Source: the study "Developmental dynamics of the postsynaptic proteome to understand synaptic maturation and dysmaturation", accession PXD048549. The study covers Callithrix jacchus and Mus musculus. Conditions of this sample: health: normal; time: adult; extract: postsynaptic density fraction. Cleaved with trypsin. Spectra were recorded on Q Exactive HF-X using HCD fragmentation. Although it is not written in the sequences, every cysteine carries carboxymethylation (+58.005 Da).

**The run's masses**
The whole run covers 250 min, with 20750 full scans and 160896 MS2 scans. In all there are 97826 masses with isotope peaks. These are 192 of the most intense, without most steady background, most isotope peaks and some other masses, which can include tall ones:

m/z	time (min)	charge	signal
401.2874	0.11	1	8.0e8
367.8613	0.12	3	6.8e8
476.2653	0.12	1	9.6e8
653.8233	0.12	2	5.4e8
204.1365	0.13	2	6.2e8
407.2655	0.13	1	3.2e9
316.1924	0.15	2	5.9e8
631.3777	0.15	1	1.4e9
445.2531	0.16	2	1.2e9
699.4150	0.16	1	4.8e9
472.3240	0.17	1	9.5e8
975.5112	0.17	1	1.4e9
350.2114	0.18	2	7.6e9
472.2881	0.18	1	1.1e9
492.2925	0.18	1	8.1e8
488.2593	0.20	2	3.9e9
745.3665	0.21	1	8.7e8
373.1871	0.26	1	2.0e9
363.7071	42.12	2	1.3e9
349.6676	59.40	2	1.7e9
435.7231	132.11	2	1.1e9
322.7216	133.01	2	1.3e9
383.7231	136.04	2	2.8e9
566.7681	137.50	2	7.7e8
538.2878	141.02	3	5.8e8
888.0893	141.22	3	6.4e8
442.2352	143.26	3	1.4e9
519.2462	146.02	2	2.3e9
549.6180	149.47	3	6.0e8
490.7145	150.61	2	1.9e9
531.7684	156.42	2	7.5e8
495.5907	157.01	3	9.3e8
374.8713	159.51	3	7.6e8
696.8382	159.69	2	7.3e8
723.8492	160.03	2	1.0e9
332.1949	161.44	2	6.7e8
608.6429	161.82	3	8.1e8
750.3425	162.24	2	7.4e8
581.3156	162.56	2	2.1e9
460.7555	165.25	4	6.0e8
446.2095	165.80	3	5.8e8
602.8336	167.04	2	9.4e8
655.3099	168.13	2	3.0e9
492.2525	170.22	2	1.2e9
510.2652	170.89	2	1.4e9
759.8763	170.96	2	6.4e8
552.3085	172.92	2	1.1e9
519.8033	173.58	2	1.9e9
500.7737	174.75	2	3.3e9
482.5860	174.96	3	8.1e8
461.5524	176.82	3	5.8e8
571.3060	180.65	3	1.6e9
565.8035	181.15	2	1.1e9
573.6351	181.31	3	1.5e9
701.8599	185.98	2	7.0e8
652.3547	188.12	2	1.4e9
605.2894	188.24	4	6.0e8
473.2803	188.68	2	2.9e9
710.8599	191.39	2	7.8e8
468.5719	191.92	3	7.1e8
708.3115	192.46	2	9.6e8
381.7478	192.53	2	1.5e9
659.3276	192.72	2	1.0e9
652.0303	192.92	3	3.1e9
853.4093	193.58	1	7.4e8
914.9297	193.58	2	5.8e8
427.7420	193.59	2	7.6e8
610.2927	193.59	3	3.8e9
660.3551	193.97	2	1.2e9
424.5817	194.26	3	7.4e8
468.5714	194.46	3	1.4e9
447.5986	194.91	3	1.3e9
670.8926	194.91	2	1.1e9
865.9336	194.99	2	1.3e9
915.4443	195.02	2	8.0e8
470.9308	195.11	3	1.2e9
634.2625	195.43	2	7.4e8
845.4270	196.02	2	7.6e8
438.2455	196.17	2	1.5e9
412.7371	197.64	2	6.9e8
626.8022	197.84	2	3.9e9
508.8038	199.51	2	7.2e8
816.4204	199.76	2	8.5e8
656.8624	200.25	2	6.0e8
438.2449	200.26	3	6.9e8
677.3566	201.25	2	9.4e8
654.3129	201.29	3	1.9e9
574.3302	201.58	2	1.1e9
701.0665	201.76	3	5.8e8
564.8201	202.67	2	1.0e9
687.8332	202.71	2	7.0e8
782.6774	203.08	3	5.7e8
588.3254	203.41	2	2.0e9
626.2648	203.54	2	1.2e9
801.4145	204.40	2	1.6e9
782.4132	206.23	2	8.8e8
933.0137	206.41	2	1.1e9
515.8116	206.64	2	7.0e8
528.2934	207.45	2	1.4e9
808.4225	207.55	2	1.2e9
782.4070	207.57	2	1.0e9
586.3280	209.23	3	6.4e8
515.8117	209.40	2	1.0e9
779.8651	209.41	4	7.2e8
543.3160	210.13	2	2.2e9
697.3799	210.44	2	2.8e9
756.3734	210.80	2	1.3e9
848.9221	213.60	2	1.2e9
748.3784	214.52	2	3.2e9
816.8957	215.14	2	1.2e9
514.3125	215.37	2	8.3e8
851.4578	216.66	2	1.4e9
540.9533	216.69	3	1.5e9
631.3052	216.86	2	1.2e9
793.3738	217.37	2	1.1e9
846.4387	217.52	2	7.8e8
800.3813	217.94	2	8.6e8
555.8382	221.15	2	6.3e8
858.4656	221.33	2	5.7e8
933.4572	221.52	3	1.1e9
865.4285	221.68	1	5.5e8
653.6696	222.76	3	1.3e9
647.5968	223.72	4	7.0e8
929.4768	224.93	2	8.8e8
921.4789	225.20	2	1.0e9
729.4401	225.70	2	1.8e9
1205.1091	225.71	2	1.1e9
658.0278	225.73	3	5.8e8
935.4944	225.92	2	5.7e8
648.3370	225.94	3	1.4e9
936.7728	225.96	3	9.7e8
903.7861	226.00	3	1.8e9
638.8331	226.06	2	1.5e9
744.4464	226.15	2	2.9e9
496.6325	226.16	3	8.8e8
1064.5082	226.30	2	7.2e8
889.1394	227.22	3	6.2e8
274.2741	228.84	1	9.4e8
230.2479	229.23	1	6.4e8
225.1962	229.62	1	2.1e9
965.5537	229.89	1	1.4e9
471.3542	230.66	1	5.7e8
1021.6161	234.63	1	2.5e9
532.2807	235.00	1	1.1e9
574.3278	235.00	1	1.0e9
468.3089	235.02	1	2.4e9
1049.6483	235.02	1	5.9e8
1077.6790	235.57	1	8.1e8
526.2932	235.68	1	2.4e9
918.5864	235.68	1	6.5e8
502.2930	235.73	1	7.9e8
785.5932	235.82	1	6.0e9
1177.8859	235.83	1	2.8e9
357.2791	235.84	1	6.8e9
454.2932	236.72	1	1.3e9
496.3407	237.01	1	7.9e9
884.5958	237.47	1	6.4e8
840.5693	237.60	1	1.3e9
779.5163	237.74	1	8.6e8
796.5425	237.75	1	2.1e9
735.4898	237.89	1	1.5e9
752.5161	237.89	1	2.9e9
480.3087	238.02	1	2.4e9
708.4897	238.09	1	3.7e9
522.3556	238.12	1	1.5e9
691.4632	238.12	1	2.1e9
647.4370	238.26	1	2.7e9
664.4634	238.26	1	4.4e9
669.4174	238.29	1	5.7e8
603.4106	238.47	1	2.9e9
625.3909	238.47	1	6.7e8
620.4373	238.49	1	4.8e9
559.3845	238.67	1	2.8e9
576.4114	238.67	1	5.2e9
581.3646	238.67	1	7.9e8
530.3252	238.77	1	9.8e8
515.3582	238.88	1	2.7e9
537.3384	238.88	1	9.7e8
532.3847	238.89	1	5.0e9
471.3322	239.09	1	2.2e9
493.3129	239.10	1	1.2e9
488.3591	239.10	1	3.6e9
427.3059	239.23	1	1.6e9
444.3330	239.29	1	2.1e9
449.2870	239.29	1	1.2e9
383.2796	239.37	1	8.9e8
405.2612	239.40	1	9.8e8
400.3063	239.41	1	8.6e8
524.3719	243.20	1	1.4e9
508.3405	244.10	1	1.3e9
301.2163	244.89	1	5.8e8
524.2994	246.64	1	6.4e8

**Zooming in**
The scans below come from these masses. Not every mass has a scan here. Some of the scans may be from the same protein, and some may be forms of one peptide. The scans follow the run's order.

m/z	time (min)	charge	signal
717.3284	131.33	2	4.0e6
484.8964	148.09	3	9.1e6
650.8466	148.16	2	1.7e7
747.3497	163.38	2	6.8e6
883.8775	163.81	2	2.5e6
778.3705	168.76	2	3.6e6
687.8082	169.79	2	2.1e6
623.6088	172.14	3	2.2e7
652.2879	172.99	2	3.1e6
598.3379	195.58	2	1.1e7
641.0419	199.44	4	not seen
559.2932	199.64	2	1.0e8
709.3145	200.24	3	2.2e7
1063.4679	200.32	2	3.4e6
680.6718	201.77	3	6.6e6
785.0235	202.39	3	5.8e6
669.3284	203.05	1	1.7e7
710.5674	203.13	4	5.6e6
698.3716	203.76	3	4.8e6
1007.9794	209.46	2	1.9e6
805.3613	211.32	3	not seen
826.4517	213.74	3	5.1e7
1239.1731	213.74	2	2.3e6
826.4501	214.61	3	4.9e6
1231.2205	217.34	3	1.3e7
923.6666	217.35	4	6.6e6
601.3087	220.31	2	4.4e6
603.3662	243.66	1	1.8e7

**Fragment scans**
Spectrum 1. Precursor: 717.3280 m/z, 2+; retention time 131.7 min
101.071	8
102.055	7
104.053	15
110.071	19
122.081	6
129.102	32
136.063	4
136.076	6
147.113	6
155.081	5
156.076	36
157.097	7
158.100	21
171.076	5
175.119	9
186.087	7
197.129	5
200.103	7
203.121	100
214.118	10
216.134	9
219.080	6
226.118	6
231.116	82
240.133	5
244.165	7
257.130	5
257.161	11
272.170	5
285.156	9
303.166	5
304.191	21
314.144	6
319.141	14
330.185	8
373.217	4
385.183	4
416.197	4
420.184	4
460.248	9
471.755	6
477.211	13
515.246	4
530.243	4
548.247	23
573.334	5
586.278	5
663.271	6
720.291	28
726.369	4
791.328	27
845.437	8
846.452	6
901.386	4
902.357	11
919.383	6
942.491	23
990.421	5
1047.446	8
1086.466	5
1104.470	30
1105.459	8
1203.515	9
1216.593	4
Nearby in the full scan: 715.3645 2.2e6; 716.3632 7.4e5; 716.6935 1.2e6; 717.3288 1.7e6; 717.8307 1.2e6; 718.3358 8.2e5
Fragment ions: 101.071 immonium Q, 104.053 immonium M, 110.071 immonium H, 129.102 VG-CO internal, 136.076 immonium Y, 156.076 y1, 157.097 VG internal, 186.087 GGA internal, 200.103 AQ internal, 203.121 a2, 214.118 VGG internal, 231.116 b2, 285.156 VGGA internal, 314.144 GGAQ internal, 319.141 y2, 330.185 b3, 420.184 y3, 477.211 y4, 530.243 y5-H2O, 548.247 y5, 663.271 y6, 720.291 y7, 791.328 y8, 901.386 y9-H2O, 902.357 y9-NH3, 919.383 y9, 990.421 y10, 1047.446 y11, 1086.466 y12-H2O, 1104.470 y12
Proposed peptide: MVVGGAQAGDAGTYH, probability 0.99
From: Immunoglobulin superfamily member 8 (IGSF8, A0A5F4WKF3)

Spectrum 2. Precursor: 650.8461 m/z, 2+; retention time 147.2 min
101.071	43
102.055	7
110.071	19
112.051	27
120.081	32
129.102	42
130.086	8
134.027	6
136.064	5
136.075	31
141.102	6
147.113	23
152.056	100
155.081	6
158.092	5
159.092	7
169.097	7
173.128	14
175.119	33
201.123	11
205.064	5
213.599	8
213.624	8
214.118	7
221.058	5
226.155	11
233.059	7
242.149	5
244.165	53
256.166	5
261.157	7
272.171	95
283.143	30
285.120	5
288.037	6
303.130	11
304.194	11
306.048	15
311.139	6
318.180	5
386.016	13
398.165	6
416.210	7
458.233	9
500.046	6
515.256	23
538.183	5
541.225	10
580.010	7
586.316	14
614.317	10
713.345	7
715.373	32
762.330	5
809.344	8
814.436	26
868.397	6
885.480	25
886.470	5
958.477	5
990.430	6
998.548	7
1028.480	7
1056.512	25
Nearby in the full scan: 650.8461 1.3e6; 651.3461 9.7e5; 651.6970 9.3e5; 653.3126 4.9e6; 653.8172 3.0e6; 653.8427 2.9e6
Fragment ions: 101.071 immonium Q, 102.055 immonium E, 158.092 y1-NH3, 175.119 y1, 285.120 b3-H2O, 303.130 b3, 416.210 b4, 458.233 y4, 515.256 y5, 586.316 b6, 614.317 y6, 715.373 y7, 814.436 y8, 885.480 y9, 998.548 y10
Proposed peptide: SSQLAVTVGPGER, probability 0.99
From: Immunoglobulin superfamily member 8 (IGSF8, A0A5F4WKF3)

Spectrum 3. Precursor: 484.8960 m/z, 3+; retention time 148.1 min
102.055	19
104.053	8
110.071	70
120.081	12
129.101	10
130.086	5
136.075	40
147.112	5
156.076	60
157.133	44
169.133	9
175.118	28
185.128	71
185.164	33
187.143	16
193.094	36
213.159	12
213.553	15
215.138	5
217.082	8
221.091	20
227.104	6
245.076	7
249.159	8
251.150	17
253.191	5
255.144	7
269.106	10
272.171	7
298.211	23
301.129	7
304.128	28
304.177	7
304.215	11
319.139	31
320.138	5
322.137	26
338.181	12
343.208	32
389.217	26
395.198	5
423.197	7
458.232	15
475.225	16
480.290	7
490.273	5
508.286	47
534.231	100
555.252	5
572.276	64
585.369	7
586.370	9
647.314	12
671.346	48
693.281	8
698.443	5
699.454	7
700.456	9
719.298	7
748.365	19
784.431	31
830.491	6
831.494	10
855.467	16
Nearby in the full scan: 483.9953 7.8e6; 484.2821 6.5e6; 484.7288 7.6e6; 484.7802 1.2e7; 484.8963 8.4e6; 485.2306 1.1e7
Fragment ions: 102.055 immonium E, 110.071 immonium H, 136.075 immonium Y, 156.076 y1, 251.150 b2, 301.129 y2-H2O, 319.139 y2, 338.181 b3, 475.225 y4, 480.290 a5, 490.273 b5-H2O, 508.286 b5, 719.298 y6
Proposed peptide: LHSLGPEDEGVYH, probability 0.99
From: Immunoglobulin superfamily member 8 (IGSF8, A0A5F4WKF3)

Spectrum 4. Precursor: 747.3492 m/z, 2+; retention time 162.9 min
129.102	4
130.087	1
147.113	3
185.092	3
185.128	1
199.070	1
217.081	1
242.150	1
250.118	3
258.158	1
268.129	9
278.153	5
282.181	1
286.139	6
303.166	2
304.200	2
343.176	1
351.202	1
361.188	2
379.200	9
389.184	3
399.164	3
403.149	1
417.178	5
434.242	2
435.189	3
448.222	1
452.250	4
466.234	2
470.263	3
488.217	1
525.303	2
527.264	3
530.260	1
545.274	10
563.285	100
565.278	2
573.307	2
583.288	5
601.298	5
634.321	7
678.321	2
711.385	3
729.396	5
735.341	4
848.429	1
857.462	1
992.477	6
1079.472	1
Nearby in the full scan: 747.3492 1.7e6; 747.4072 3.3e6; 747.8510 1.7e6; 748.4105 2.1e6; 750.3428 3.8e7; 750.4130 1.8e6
Fragment ions: 199.070 b2-H2O, 217.081 b2, 343.176 y3-H2O, 361.188 y3, 403.149 b4, 678.321 y6, 735.341 y7, 848.429 y8, 992.477 y10
Proposed peptide: DTEGVGSLGPGYEGR, probability 0.85; else other, probability 0.15
From: Immunoglobulin superfamily member 8 (IGSF8, A0A5F4WKF3)

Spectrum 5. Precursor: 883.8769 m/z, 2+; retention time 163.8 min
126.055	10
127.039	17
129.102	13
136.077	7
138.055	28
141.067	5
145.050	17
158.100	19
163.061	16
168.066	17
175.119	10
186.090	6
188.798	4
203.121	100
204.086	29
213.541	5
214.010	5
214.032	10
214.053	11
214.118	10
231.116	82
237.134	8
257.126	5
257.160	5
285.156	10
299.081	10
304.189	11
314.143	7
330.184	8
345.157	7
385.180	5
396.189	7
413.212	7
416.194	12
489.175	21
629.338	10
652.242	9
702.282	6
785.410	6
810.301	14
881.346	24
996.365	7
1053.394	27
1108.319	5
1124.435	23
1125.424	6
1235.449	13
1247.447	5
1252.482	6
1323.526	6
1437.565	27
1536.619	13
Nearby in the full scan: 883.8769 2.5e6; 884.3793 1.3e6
Relative to scan 1, the neutral mass is about 333.10 Da heavier. Recurring here: scan 1's b2 and b3. Moved by the same mass: that scan's y1 to 489.175 (y4 here), y2 to 652.242 (y5 here), y4 to 810.301 (y7 here), y5 to 881.346 (y8 here), y6 to 996.365 (y9 here).
Fragment ions: 136.077 immonium Y, 203.121 a2, 214.118 VGG internal, 231.116 b2, 257.126 GAQ internal, 285.156 VGGA internal, 299.081 HC internal, 314.143 GGAQ internal, 330.184 b3, 489.175 y4, 652.242 y5, 810.301 y7, 881.346 y8, 996.365 y9, 1053.394 y10, 1124.435 y11, 1235.449 y12-NH3, 1252.482 y12, 1323.526 y13, 1437.565 y15, 1536.619 y16
Proposed peptide: MVVGGAQAGDAGTYHCTA, probability 0.99
From: Immunoglobulin superfamily member 8 (IGSF8, A0A5F4WKF3)

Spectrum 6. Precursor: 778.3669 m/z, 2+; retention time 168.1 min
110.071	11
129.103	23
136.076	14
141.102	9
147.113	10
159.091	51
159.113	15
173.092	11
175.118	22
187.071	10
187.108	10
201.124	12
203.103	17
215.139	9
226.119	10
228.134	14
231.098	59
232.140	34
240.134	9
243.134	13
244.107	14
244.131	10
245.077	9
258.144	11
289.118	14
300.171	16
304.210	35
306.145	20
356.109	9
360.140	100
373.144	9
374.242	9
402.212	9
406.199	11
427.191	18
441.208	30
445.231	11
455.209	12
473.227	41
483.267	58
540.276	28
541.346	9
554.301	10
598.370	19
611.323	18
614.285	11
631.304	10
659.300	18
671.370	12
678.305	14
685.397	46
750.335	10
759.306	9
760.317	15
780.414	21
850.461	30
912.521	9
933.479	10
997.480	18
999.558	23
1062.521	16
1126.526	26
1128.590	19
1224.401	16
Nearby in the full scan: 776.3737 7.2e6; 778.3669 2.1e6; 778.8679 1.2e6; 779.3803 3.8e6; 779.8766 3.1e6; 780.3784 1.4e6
Fragment ions: 159.091 immonium W, 159.113 a2, 175.118 y1, 187.108 b2, 226.119 b3-H2O, 232.140 y2, 240.134 APA internal, 244.131 b3, 483.267 y5, 554.301 y6, 611.323 y7, 759.306 b7-H2O, 850.461 y10, 997.480 y11, 1126.526 y12
Proposed peptide: SVGWEM[Oxidation]APAGAPGPGR, probability 0.99
From: Immunoglobulin superfamily member 8 (IGSF8, A0A5F4WKF3)

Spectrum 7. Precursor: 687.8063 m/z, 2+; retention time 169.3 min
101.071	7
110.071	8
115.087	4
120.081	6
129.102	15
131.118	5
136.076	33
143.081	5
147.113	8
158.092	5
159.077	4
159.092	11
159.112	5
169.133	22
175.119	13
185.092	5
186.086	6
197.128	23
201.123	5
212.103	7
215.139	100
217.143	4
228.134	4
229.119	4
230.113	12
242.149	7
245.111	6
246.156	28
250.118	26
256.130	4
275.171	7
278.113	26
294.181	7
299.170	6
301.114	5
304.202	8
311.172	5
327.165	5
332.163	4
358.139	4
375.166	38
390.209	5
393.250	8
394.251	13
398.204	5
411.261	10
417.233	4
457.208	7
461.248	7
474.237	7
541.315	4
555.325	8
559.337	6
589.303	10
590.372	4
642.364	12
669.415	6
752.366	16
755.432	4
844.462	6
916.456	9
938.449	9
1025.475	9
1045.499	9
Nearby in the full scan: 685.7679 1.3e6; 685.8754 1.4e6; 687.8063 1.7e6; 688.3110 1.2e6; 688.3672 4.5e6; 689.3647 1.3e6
Fragment ions: 101.071 immonium Q, 136.076 immonium Y, 158.092 y1-NH3, 159.077 a2, 159.092 immonium W, 175.119 y1, 246.156 y2, 390.209 y4, 461.248 y5, 589.303 y6, 752.366 y7, 938.449 y8, 1025.475 y9
Proposed peptide: ADYSWYQAGSAR, probability 0.99
From: Immunoglobulin superfamily member 8 (IGSF8, A0A5F4WKF3)

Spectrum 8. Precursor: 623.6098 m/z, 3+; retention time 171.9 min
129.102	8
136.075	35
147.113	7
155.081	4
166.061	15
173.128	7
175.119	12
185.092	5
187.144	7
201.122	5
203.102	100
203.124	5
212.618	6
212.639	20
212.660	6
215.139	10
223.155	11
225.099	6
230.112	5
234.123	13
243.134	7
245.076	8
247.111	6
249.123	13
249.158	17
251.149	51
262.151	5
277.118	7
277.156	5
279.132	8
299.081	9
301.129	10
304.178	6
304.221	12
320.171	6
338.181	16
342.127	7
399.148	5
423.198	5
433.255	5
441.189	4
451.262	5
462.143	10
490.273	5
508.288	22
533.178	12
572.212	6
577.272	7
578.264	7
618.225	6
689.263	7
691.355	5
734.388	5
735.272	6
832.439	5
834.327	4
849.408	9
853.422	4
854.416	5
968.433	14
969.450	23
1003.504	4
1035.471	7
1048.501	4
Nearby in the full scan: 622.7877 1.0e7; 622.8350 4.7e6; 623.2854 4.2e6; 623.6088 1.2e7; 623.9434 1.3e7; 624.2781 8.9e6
Compared with scan 3, the neutral mass is about 416.14 Da heavier. Shared peaks include that scan's b2, b3 and b5. Shifted by that mass: scan 3's y1 to 572.212 (y5 here), y2 to 735.272 (y6 here).
Fragment ions: 136.075 immonium Y, 155.081 GP internal, 173.128 SL-CO internal, 185.092 y2-H2O, 201.122 SL internal, 203.102 y2, 223.155 a2, 225.099 HS internal, 245.076 ED internal, 251.149 b2, 299.081 HC internal, 301.129 YH internal, 320.171 b3-H2O, 338.181 b3, 342.127 PED internal, 399.148 GPED internal, 433.255 b4-H2O, 451.262 b4, 462.143 YHC internal, 490.273 b5-H2O, 508.288 b5, 533.178 YHCA internal, 572.212 y5, 734.388 b7, 735.272 y6, 849.408 b8, 1035.471 b10
Proposed peptide: LHSLGPEDEGVYHCAPS, probability 0.99
From: Immunoglobulin superfamily member 8 (IGSF8, A0A5F4WKF3)

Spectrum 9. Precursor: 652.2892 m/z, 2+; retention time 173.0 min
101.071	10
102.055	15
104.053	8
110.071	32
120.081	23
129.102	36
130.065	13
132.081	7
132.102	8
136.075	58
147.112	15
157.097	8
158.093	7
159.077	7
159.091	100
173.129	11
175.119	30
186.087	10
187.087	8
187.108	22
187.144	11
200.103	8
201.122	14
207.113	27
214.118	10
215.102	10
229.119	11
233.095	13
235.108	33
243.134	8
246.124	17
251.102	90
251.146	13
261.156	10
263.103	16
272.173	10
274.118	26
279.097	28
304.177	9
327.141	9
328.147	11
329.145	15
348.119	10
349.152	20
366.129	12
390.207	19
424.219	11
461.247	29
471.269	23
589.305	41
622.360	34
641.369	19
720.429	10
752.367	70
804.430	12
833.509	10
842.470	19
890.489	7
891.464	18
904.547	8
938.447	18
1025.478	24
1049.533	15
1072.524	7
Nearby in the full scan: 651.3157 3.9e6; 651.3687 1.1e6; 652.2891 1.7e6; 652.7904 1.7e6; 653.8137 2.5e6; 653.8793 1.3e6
Relative to scan 7, the neutral mass is about 71.03 Da lighter. The peaks in common include that scan's y1, y4, y5, y6, y7, y8 and y9.
Fragment ions: 101.071 immonium Q, 136.075 immonium Y, 158.093 y1-NH3, 159.077 SA internal, 159.091 immonium W, 175.119 y1, 200.103 QA internal, 246.124 SW-CO internal, 251.102 a2, 274.118 SW internal, 279.097 b2, 348.119 b3-H2O, 366.129 b3, 390.207 y4, 461.247 y5, 589.305 y6, 752.367 y7, 938.447 y8, 1025.478 y9
Proposed peptide: DYSWYQAGSAR, probability 0.99
From: Immunoglobulin superfamily member 8 (IGSF8, A0A5F4WKF3)

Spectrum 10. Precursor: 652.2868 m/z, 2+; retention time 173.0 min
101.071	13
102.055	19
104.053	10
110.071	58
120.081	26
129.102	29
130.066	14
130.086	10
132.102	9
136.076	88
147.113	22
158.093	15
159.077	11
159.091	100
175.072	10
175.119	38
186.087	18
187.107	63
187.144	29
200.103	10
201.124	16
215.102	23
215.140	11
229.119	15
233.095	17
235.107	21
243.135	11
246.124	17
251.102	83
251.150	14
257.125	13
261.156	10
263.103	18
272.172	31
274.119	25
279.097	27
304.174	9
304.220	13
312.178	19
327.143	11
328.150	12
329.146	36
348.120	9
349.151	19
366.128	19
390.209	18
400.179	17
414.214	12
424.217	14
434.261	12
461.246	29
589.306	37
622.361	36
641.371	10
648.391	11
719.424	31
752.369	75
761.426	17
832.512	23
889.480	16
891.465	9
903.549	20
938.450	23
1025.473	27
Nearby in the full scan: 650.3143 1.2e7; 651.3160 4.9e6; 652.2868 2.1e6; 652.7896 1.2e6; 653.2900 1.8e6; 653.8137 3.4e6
The same precursor as scan 9 and at about the same time. Shared peaks include scan 9's b3, y1, y4, y5, y6, y7, y8 and y9.
Fragment ions: 101.071 immonium Q, 136.076 immonium Y, 158.093 y1-NH3, 159.091 immonium W, 175.119 y1, 251.102 a2, 257.125 QAG internal, 279.097 b2, 348.120 b3-H2O, 366.128 b3, 390.209 y4, 461.246 y5, 589.306 y6, 752.369 y7, 938.450 y8, 1025.473 y9
Proposed peptide: DYSWYQAGSAR, probability 0.99
From: Immunoglobulin superfamily member 8 (IGSF8, A0A5F4WKF3)

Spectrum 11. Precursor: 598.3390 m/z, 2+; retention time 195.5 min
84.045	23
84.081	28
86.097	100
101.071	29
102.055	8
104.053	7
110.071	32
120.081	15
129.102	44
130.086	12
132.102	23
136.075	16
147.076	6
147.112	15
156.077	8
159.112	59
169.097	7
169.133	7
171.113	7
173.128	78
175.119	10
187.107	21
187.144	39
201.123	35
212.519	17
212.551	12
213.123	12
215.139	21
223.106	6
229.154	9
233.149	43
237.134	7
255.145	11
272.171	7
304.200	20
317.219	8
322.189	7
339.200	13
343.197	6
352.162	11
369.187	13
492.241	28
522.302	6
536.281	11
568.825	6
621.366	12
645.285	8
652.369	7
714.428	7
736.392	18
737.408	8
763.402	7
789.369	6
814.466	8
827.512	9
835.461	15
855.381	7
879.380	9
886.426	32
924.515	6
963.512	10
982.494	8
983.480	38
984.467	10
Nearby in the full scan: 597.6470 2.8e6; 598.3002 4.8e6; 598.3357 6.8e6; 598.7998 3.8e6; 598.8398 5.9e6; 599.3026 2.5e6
Fragment ions: 84.045 immonium Q-NH3, 86.097 immonium L/I, 101.071 immonium Q, 110.071 immonium H, 132.102 y1, 173.128 a2, 201.123 b2, 215.139 y2-H2O, 233.149 y2, 343.197 y3-H2O, 352.162 HVD internal, 522.302 b5, 621.366 b6, 736.392 b7, 835.461 b8, 963.512 b9
Proposed peptide: TVLAHVDVQTL, probability 0.99
From: Immunoglobulin superfamily member 8 (IGSF8, A0A5F4WKF3)

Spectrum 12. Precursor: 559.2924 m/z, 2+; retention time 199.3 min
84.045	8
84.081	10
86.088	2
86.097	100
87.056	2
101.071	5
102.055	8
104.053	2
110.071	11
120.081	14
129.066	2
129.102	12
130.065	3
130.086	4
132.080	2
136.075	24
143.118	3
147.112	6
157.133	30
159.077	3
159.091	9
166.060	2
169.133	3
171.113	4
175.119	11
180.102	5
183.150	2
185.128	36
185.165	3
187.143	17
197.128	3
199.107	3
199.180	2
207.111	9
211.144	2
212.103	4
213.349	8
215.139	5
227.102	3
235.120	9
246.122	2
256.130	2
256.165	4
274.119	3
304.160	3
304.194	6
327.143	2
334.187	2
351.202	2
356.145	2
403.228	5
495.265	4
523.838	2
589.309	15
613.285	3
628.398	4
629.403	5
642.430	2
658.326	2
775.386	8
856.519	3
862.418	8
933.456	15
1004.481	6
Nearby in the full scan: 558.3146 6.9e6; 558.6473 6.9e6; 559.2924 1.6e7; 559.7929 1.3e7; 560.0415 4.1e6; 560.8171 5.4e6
Fragment ions: 84.045 immonium E-H2O, 86.097 immonium L/I, 102.055 immonium E, 157.133 a2, 159.077 AS internal, 159.091 immonium W, 175.119 y1, 185.128 b2, 246.122 SW-CO internal, 256.165 b3, 274.119 SW internal, 304.160 y2, 403.228 y3, 589.309 y4, 775.386 y5, 862.418 y6, 933.456 y7
Proposed peptide: LAASWWVER, probability 0.99
From: Immunoglobulin superfamily member 8 (IGSF8, A0A5F4WKF3)

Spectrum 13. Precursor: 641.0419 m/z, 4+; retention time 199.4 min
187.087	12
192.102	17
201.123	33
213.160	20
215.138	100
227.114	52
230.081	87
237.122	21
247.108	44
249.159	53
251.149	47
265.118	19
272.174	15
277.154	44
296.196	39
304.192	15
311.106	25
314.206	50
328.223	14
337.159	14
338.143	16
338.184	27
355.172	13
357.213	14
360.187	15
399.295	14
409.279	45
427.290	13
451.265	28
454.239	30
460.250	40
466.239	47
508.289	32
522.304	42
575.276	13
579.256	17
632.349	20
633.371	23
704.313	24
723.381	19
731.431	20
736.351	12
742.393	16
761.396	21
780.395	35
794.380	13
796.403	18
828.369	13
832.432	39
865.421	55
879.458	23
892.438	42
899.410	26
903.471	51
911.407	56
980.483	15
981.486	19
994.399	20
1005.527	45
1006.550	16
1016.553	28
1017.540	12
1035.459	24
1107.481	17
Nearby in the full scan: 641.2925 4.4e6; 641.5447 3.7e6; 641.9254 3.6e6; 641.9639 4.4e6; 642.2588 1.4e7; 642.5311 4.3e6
Against scan 8, the neutral mass is about 692.33 Da heavier. Shared peaks include that scan's b2, b3, b4, b5 and b10.
Fragment ions: 227.114 y2, 251.149 b2, 337.159 y3-H2O, 338.143 y3-NH3, 338.184 b3, 355.172 y3, 451.265 b4, 454.239 y4, 508.289 b5, 704.313 y19+++, 1035.459 b10
Proposed peptide: LHSLGPEDEGVYHCAPSAWVQHA, probability 0.90
From: Immunoglobulin superfamily member 8 (IGSF8, A0A5F4WKF3)

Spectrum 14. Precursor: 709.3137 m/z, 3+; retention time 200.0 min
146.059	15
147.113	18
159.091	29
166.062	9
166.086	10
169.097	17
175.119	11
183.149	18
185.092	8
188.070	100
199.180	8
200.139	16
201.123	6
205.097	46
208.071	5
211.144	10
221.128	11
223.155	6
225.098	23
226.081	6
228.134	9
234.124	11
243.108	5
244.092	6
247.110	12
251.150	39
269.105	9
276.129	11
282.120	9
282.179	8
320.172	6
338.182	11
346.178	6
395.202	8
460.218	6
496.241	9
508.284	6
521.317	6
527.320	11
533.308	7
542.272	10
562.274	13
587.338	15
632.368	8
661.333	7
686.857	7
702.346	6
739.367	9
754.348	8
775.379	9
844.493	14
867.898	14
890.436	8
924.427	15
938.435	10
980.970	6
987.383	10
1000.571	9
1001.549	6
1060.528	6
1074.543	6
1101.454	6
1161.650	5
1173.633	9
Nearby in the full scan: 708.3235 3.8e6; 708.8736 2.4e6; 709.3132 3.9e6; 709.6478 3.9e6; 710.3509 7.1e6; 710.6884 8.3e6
Against scan 8, this peptide measures about 257.11 Da heavier. Recurring here: scan 8's b2, b3 and b5. Moved by the same mass: scan 8's y2 to 460.218 (y4 here).
Fragment ions: 159.091 immonium W, 205.097 y1, 223.155 a2, 251.150 b2, 320.172 b3-H2O, 338.182 b3, 395.202 HSLG internal, 460.218 y4, 508.284 b5
Proposed peptide: LHSLGPEDEGVYHCAPSAW, probability 0.90
From: Immunoglobulin superfamily member 8 (IGSF8, A0A5F4WKF3)

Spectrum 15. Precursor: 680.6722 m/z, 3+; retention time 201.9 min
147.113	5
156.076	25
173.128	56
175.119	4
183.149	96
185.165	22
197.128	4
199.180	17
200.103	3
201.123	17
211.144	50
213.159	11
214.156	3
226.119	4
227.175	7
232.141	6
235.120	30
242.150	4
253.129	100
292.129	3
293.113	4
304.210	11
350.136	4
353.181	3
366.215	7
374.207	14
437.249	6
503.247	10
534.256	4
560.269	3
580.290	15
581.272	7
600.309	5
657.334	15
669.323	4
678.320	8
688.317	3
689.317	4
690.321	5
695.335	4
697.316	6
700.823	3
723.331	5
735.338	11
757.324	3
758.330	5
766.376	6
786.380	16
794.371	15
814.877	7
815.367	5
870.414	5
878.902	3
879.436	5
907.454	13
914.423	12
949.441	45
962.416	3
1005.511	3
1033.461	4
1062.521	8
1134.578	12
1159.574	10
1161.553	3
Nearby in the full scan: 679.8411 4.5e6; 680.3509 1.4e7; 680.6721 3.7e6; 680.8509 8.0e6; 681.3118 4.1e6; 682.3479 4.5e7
Fragment ions: 175.119 y1, 185.165 a2, 213.159 b2, 232.141 y2, 581.272 y5, 678.320 y6, 700.823 y14++, 735.338 y7, 758.330 y15++, 814.877 y16++, 878.902 y17++, 914.423 y18++
Proposed peptide: LVAQLDTEGVGSLGPGYEGR with a sodium ion in place of a proton (+21.982 Da); the site is not settled, probability 0.40; else other, probability 0.60
From: Immunoglobulin superfamily member 8 (IGSF8, A0A5F4WKF3), if the peptide is right

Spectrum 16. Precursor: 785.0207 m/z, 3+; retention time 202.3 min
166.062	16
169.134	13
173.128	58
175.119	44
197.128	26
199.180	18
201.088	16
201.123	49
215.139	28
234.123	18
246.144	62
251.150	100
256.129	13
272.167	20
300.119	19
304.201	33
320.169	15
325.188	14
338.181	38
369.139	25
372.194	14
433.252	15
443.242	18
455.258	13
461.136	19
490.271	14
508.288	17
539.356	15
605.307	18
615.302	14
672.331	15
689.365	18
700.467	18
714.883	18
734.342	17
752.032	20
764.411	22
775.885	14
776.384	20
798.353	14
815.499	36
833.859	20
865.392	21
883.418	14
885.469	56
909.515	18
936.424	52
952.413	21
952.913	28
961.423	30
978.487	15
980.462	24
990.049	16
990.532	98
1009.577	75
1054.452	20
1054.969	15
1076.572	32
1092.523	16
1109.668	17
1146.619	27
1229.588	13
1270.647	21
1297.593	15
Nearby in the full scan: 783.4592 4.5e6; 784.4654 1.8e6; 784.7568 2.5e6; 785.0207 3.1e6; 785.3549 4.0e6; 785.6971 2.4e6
Compared with scan 13, this peptide measures about 208.10 Da lighter. Shared peaks include that scan's b2, b3 and b5. Shifted by that mass: scan 13's y4 to 246.144 (y2 here).
Fragment ions: 246.144 y2, 251.150 b2, 256.129 APS internal, 320.169 b3-H2O, 338.181 b3, 433.252 b4-H2O, 490.271 b5-H2O, 508.288 b5, 798.353 b14++, 833.859 b15++, 952.413 b18-H2O++, 952.913 b18-H2O++ 13C, 961.423 b18++, 1054.452 b19++, 1297.593 b12
Proposed peptide: LHSLGPEDEGVYHCAPSAWVQ, probability 0.85; else other, probability 0.15
From: Immunoglobulin superfamily member 8 (IGSF8, A0A5F4WKF3)

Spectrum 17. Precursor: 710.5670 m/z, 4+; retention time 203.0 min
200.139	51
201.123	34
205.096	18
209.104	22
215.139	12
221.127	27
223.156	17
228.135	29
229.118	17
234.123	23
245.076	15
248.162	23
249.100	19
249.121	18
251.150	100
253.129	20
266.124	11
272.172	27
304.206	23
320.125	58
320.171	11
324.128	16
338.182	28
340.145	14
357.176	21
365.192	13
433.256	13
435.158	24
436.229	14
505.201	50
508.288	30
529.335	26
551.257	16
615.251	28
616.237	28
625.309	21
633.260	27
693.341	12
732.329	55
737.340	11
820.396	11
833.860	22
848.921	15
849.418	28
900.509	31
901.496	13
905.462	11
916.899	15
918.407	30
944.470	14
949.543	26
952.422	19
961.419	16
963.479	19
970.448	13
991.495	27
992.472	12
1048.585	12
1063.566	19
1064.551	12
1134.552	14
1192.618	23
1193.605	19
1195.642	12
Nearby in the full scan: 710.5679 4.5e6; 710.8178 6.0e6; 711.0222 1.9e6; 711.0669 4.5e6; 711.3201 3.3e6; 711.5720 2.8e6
Relative to scan 13, the neutral mass is about 278.10 Da heavier. Recurring here: scan 13's b2, b3 and b5. Shifted by that mass: scan 13's y3 to 633.260 (y5 here), y4 to 732.329 (y6 here).
Fragment ions: 223.156 a2, 251.150 b2, 320.171 b3-H2O, 324.128 HAD internal, 338.182 b3, 365.192 VQH internal, 433.256 b4-H2O, 436.229 VQHA internal, 505.201 y4, 508.288 b5, 615.251 y5-H2O, 616.237 y5-NH3, 633.260 y5, 732.329 y6, 833.860 b15++, 849.418 b8, 916.899 b17-H2O++, 918.407 y7, 952.422 b18-H2O++, 961.419 b18++, 1134.552 b11
Proposed peptide: LHSLGPEDEGVYHCAPSAWVQHADY, probability 0.90
From: Immunoglobulin superfamily member 8 (IGSF8, A0A5F4WKF3)

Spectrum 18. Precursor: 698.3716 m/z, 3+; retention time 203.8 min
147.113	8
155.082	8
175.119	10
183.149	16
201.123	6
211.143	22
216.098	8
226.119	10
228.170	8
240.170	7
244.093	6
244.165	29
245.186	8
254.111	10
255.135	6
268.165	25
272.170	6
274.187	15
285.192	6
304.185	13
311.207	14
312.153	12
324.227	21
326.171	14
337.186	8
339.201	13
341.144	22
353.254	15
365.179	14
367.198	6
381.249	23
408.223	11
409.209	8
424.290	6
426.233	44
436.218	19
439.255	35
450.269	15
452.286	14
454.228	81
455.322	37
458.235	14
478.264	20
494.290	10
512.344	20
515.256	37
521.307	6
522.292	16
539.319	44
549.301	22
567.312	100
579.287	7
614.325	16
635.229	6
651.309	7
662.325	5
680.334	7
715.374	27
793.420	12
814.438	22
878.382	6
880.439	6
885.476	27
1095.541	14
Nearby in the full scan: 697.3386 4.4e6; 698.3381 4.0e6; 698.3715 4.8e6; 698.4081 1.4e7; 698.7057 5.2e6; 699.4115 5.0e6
Against scan 2, this peptide measures about 792.42 Da heavier. The peaks in common include scan 2's y1, y4, y5, y6, y7, y8 and y9. Moved by the same mass: that scan's b3 to 1095.541 (b10 here).
Fragment ions: 175.119 y1, 226.119 b4++, 458.235 y4, 515.256 y5, 579.287 b5, 614.325 y6, 662.325 b6-H2O, 680.334 b6, 715.374 y7, 793.420 b7, 814.438 y8, 885.476 y9, 1095.541 b10
Proposed peptide: HVDVQTLSSQLAVTVGPGER, probability 0.99
From: Immunoglobulin superfamily member 8 (IGSF8, A0A5F4WKF3)

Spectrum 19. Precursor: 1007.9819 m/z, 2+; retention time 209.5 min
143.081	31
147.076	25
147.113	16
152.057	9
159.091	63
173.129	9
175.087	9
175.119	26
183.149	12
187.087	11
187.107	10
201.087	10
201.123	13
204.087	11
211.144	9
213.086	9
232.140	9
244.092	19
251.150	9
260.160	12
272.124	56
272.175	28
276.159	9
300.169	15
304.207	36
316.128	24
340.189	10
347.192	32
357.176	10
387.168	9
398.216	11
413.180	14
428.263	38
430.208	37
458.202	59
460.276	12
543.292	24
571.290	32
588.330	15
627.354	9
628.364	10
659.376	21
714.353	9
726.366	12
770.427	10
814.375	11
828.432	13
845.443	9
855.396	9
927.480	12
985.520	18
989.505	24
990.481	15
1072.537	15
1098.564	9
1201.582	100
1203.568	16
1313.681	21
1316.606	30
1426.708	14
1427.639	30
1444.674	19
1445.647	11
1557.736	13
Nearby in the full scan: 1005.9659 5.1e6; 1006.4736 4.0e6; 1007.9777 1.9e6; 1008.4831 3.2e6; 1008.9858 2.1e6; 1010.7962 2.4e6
Fragment ions: 143.081 b2, 147.113 y1, 159.091 immonium W, 201.087 AE internal, 213.086 DP internal, 244.092 QD internal, 272.124 b3, 272.175 WI-CO internal, 276.159 y2, 300.169 WI internal, 316.128 EW internal, 347.192 y3, 357.176 IQD internal, 387.168 AEW internal, 430.208 a4, 458.202 b4, 460.276 y4, 543.292 a5, 571.290 b5, 588.330 y5, 659.376 y6, 814.375 b7, 828.432 y7-NH3, 845.443 y7, 989.505 y9, 1201.582 y11, 1316.606 y12, 1427.639 b13, 1444.674 y13, 1557.736 y14
Proposed peptide: AAEWIQDPDGSWAQIAEK, probability 0.99
From: Immunoglobulin superfamily member 8 (IGSF8, A0A5F4WKF3)

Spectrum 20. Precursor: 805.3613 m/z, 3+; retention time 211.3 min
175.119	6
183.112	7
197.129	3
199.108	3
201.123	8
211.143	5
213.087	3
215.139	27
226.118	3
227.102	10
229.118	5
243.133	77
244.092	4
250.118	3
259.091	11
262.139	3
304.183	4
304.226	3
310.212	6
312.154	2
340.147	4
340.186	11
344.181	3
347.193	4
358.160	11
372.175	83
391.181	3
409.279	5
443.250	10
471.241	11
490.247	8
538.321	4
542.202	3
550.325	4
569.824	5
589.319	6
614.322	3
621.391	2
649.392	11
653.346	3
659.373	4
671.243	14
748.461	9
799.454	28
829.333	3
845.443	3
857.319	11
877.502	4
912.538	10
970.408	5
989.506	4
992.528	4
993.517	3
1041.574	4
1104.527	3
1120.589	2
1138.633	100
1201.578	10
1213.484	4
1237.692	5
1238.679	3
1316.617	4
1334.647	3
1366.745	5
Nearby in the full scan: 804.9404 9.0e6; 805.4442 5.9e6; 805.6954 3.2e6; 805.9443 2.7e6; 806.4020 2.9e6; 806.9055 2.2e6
Against scan 19, the neutral mass is about 399.11 Da heavier. Recurring here: scan 19's y3, y6, y7, y9, y11 and y12. Shifted by that mass: that scan's b2 to 542.202 (b5 here), b3 to 671.243 (b6 here), b4 to 857.319 (b7 here), b5 to 970.408 (b8 here), b7 to 1213.484 (b10 here).
Fragment ions: 347.193 y3, 443.250 y4-NH3, 542.202 b5, 659.373 y6, 671.243 b6, 829.333 a7, 845.443 y7, 857.319 b7, 970.408 b8, 989.506 y9, 1104.527 y10, 1201.578 y11, 1213.484 b10, 1316.617 y12
Proposed peptide: HCTAAEWIQDPDGSWAQIAEK, probability 0.90
From: Immunoglobulin superfamily member 8 (IGSF8, A0A5F4WKF3)

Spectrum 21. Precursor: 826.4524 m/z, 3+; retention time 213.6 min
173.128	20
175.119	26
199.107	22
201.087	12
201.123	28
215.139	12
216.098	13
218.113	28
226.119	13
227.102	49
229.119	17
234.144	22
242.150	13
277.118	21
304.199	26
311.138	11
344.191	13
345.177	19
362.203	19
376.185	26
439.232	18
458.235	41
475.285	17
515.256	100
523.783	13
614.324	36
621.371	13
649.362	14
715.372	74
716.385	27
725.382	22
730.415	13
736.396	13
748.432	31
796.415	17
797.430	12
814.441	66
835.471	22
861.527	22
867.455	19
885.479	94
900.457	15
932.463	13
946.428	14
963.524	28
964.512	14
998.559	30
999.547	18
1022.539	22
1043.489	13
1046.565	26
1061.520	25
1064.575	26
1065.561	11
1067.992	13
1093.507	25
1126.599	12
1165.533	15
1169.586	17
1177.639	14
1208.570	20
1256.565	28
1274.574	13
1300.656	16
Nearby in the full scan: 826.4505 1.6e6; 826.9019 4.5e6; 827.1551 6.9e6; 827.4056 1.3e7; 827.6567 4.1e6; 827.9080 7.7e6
Against scan 18, the neutral mass is about 384.24 Da heavier. Shared peaks include scan 18's y1, y4, y5, y6, y7, y8 and y9. Moved by the same mass: that scan's b5 to 963.524 (b9 here), b6 to 1064.575 (b10 here).
Fragment ions: 173.128 a2, 175.119 y1, 201.123 b2, 216.098 SQ internal, 242.150 QL internal, 458.235 y4, 515.256 y5, 523.783 b10-H2O++, 614.324 y6, 621.371 b6, 715.372 y7, 736.396 b7, 814.441 y8, 835.471 b8, 885.479 y9, 963.524 b9, 998.559 y10, 1046.565 b10-H2O, 1064.575 b10
Proposed peptide: TVLAHVDVQTLSSQLAVTVGPGER, probability 0.99
From: Immunoglobulin superfamily member 8 (IGSF8, A0A5F4WKF3)
Likely also present: ITHSPLVICFPEYTGANKYDEAASYIQSK, charge 4, m/z 826.65; its peaks: 215.139 b2, 234.144 y2, 362.203 y3, 439.232 b4, 475.285 y4, 649.362 b6, 725.382 y6, 748.432 b7, 796.415 y7, 867.455 y8, 1022.539 b9

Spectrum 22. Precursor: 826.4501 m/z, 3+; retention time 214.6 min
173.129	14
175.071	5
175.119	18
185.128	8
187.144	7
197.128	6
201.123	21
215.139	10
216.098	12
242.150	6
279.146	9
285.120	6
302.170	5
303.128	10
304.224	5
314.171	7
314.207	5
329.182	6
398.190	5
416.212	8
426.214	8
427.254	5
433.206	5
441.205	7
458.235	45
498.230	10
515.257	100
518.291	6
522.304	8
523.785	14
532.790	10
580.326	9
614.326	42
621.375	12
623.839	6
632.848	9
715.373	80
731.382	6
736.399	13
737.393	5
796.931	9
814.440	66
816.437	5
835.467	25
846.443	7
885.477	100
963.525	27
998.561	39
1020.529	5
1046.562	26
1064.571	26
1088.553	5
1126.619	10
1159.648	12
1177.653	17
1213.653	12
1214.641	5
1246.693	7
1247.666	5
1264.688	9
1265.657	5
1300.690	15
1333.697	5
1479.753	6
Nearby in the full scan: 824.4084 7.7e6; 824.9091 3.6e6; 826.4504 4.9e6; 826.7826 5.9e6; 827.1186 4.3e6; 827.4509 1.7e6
The same precursor as scan 21. The peaks in common include that scan's y1, y4, y5, y6, y7, y8, y9 and y10.
Fragment ions: 173.129 a2, 175.071 SS internal, 175.119 y1, 185.128 LA internal, 187.144 TL-CO internal, 197.128 TL-H2O internal, 201.123 b2, 215.139 TL internal, 216.098 SQ internal, 242.150 QL internal, 285.120 SSQ-H2O internal, 302.170 TLS internal, 303.128 SSQ internal, 314.171 VDV internal, 314.207 b3, 329.182 VQT internal, 416.212 LSSQ internal, 441.205 y4-NH3, 458.235 y4, 498.230 y5-NH3, 515.257 y5, 522.304 b5, 523.785 b10-H2O++, 532.790 b10++, 580.326 b11-H2O++, 614.326 y6, 621.375 b6, 623.839 b12-H2O++, 632.848 b12++, 715.373 y7, 731.382 b14-H2O++, 736.399 b7, 796.931 b15++, 814.440 y8, 835.467 b8, 885.477 y9, 963.525 b9, 998.561 y10, 1046.562 b10-H2O, 1064.571 b10, 1126.619 y11, 1159.648 b11-H2O, 1177.653 b11, 1213.653 y12, 1247.666 b12-NH3, 1264.688 b12, 1300.690 y13
Proposed peptide: TVLAHVDVQTLSSQLAVTVGPGER, probability 0.99
From: Immunoglobulin superfamily member 8 (IGSF8, A0A5F4WKF3)

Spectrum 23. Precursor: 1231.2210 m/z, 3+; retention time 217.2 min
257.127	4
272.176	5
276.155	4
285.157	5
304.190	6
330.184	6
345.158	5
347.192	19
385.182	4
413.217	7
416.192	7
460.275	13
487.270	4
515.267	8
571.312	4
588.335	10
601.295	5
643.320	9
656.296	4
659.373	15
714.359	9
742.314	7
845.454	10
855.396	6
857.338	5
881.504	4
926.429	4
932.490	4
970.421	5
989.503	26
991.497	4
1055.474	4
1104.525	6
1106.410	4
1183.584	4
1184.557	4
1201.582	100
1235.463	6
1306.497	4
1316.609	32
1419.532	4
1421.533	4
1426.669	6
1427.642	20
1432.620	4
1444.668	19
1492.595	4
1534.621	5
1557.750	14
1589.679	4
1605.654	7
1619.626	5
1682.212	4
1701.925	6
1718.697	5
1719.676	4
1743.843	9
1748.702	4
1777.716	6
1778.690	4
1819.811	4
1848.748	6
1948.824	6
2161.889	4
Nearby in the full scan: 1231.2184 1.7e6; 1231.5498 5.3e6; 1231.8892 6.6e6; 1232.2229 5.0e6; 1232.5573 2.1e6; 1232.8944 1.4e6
Compared with scan 20, this peptide measures about 1277.58 Da heavier. Shared peaks include that scan's y3, y6, y7, y9, y10, y11 and y12. Shifted by that mass: that scan's b6 to 1948.824 (b20 here).
Fragment ions: 276.155 y2, 285.157 VGGA internal, 330.184 b3, 345.158 SWA internal, 347.192 y3, 460.275 y4, 487.270 a6, 515.267 b6, 571.312 y5-NH3, 588.335 y5, 601.295 y11++, 643.320 b7, 659.373 y6, 714.359 b8, 845.454 y7, 932.490 y8, 989.503 y9, 1104.525 y10, 1184.557 y11-NH3, 1201.582 y11, 1316.609 y12, 1426.669 y13-H2O, 1427.642 y13-NH3, 1444.668 y13, 1557.750 y14, 1743.843 y15, 1948.824 b20
Proposed peptide: MVVGGAQAGDAGTYHCTAAEWIQDPDGSWAQIAEK, probability 0.99
From: Immunoglobulin superfamily member 8 (IGSF8, A0A5F4WKF3)

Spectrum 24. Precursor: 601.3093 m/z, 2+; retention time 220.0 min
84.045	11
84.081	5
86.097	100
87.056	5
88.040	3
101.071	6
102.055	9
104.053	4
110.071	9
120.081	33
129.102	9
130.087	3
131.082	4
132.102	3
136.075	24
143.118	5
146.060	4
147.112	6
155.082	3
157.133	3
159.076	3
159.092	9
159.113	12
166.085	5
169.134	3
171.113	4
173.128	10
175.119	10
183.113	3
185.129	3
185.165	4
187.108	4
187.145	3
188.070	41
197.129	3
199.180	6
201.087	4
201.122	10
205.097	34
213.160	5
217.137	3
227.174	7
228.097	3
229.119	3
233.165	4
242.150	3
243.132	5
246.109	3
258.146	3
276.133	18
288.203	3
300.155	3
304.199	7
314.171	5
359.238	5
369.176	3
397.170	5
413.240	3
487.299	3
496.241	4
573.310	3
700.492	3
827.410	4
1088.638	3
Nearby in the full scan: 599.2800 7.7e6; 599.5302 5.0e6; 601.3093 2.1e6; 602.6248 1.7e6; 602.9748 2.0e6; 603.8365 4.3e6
Fragment ions: 84.045 immonium E-H2O, 86.097 immonium L/I, 102.055 a1, 159.092 immonium W, 205.097 y1, 242.150 AVA internal, 276.133 y2, 300.155 EAV internal, 314.171 LEA internal, 397.170 b4-H2O, 413.240 VLEA internal, 496.241 b5-H2O, 827.410 b8
Proposed peptide: EEGVVLEAVAW, probability 0.50; else other, probability 0.50
From: Immunoglobulin superfamily member 8 (IGSF8, A0A5F4WKF3), if the peptide is right

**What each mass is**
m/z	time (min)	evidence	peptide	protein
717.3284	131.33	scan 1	MVVGGAQAGDAGTYH	IGSF8
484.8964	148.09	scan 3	LHSLGPEDEGVYH	IGSF8
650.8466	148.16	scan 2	SSQLAVTVGPGER	IGSF8
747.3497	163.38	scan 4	DTEGVGSLGPGYEGR	IGSF8
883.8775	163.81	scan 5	MVVGGAQAGDAGTYHCTA	IGSF8
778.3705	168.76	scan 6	SVGWEM[Oxidation]APAGAPGPGR	IGSF8
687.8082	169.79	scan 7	ADYSWYQAGSAR	IGSF8
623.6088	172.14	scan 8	LHSLGPEDEGVYHCAPS	IGSF8
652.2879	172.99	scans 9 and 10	DYSWYQAGSAR	IGSF8
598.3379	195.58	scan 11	TVLAHVDVQTL	IGSF8
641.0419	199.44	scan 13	LHSLGPEDEGVYHCAPSAWVQHA	IGSF8
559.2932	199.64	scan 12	LAASWWVER	IGSF8
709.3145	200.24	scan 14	LHSLGPEDEGVYHCAPSAW	IGSF8
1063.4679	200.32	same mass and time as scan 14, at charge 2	LHSLGPEDEGVYHCAPSAW	IGSF8
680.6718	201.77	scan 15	LVAQLDTEGVGSLGPGYEGR + a sodium ion in place of a proton (+21.982 Da) (site open) (only a guess)	IGSF8, if the peptide is right
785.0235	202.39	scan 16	LHSLGPEDEGVYHCAPSAWVQ	IGSF8
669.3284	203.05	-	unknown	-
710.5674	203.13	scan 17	LHSLGPEDEGVYHCAPSAWVQHADY	IGSF8
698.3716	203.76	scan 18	HVDVQTLSSQLAVTVGPGER	IGSF8
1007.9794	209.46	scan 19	AAEWIQDPDGSWAQIAEK	IGSF8
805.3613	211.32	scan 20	HCTAAEWIQDPDGSWAQIAEK	IGSF8
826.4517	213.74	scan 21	TVLAHVDVQTLSSQLAVTVGPGER	IGSF8
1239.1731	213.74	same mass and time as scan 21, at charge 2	TVLAHVDVQTLSSQLAVTVGPGER	IGSF8
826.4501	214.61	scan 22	TVLAHVDVQTLSSQLAVTVGPGER	IGSF8
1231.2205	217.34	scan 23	MVVGGAQAGDAGTYHCTAAEWIQDPDGSWAQIAEK	IGSF8
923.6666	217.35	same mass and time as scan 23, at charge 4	MVVGGAQAGDAGTYHCTAAEWIQDPDGSWAQIAEK	IGSF8
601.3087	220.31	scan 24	EEGVVLEAVAW (uncertain)	IGSF8, if the peptide is right
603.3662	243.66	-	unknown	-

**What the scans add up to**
- Scans 1, 2, 3, 4, 5, 6, 7, 8, 9, 10, 11, 12, 13, 14, 16, 17, 18, 19, 20, 21, 22 and 23: 20 peptides of Immunoglobulin superfamily member 8 (IGSF8, A0A5F4WKF3). These scans cover residues 331-365, 367-390, 418-433, 439-453, 551-559 and 607-640 of its 689 residues. Scans 15 and 24 may belong here too.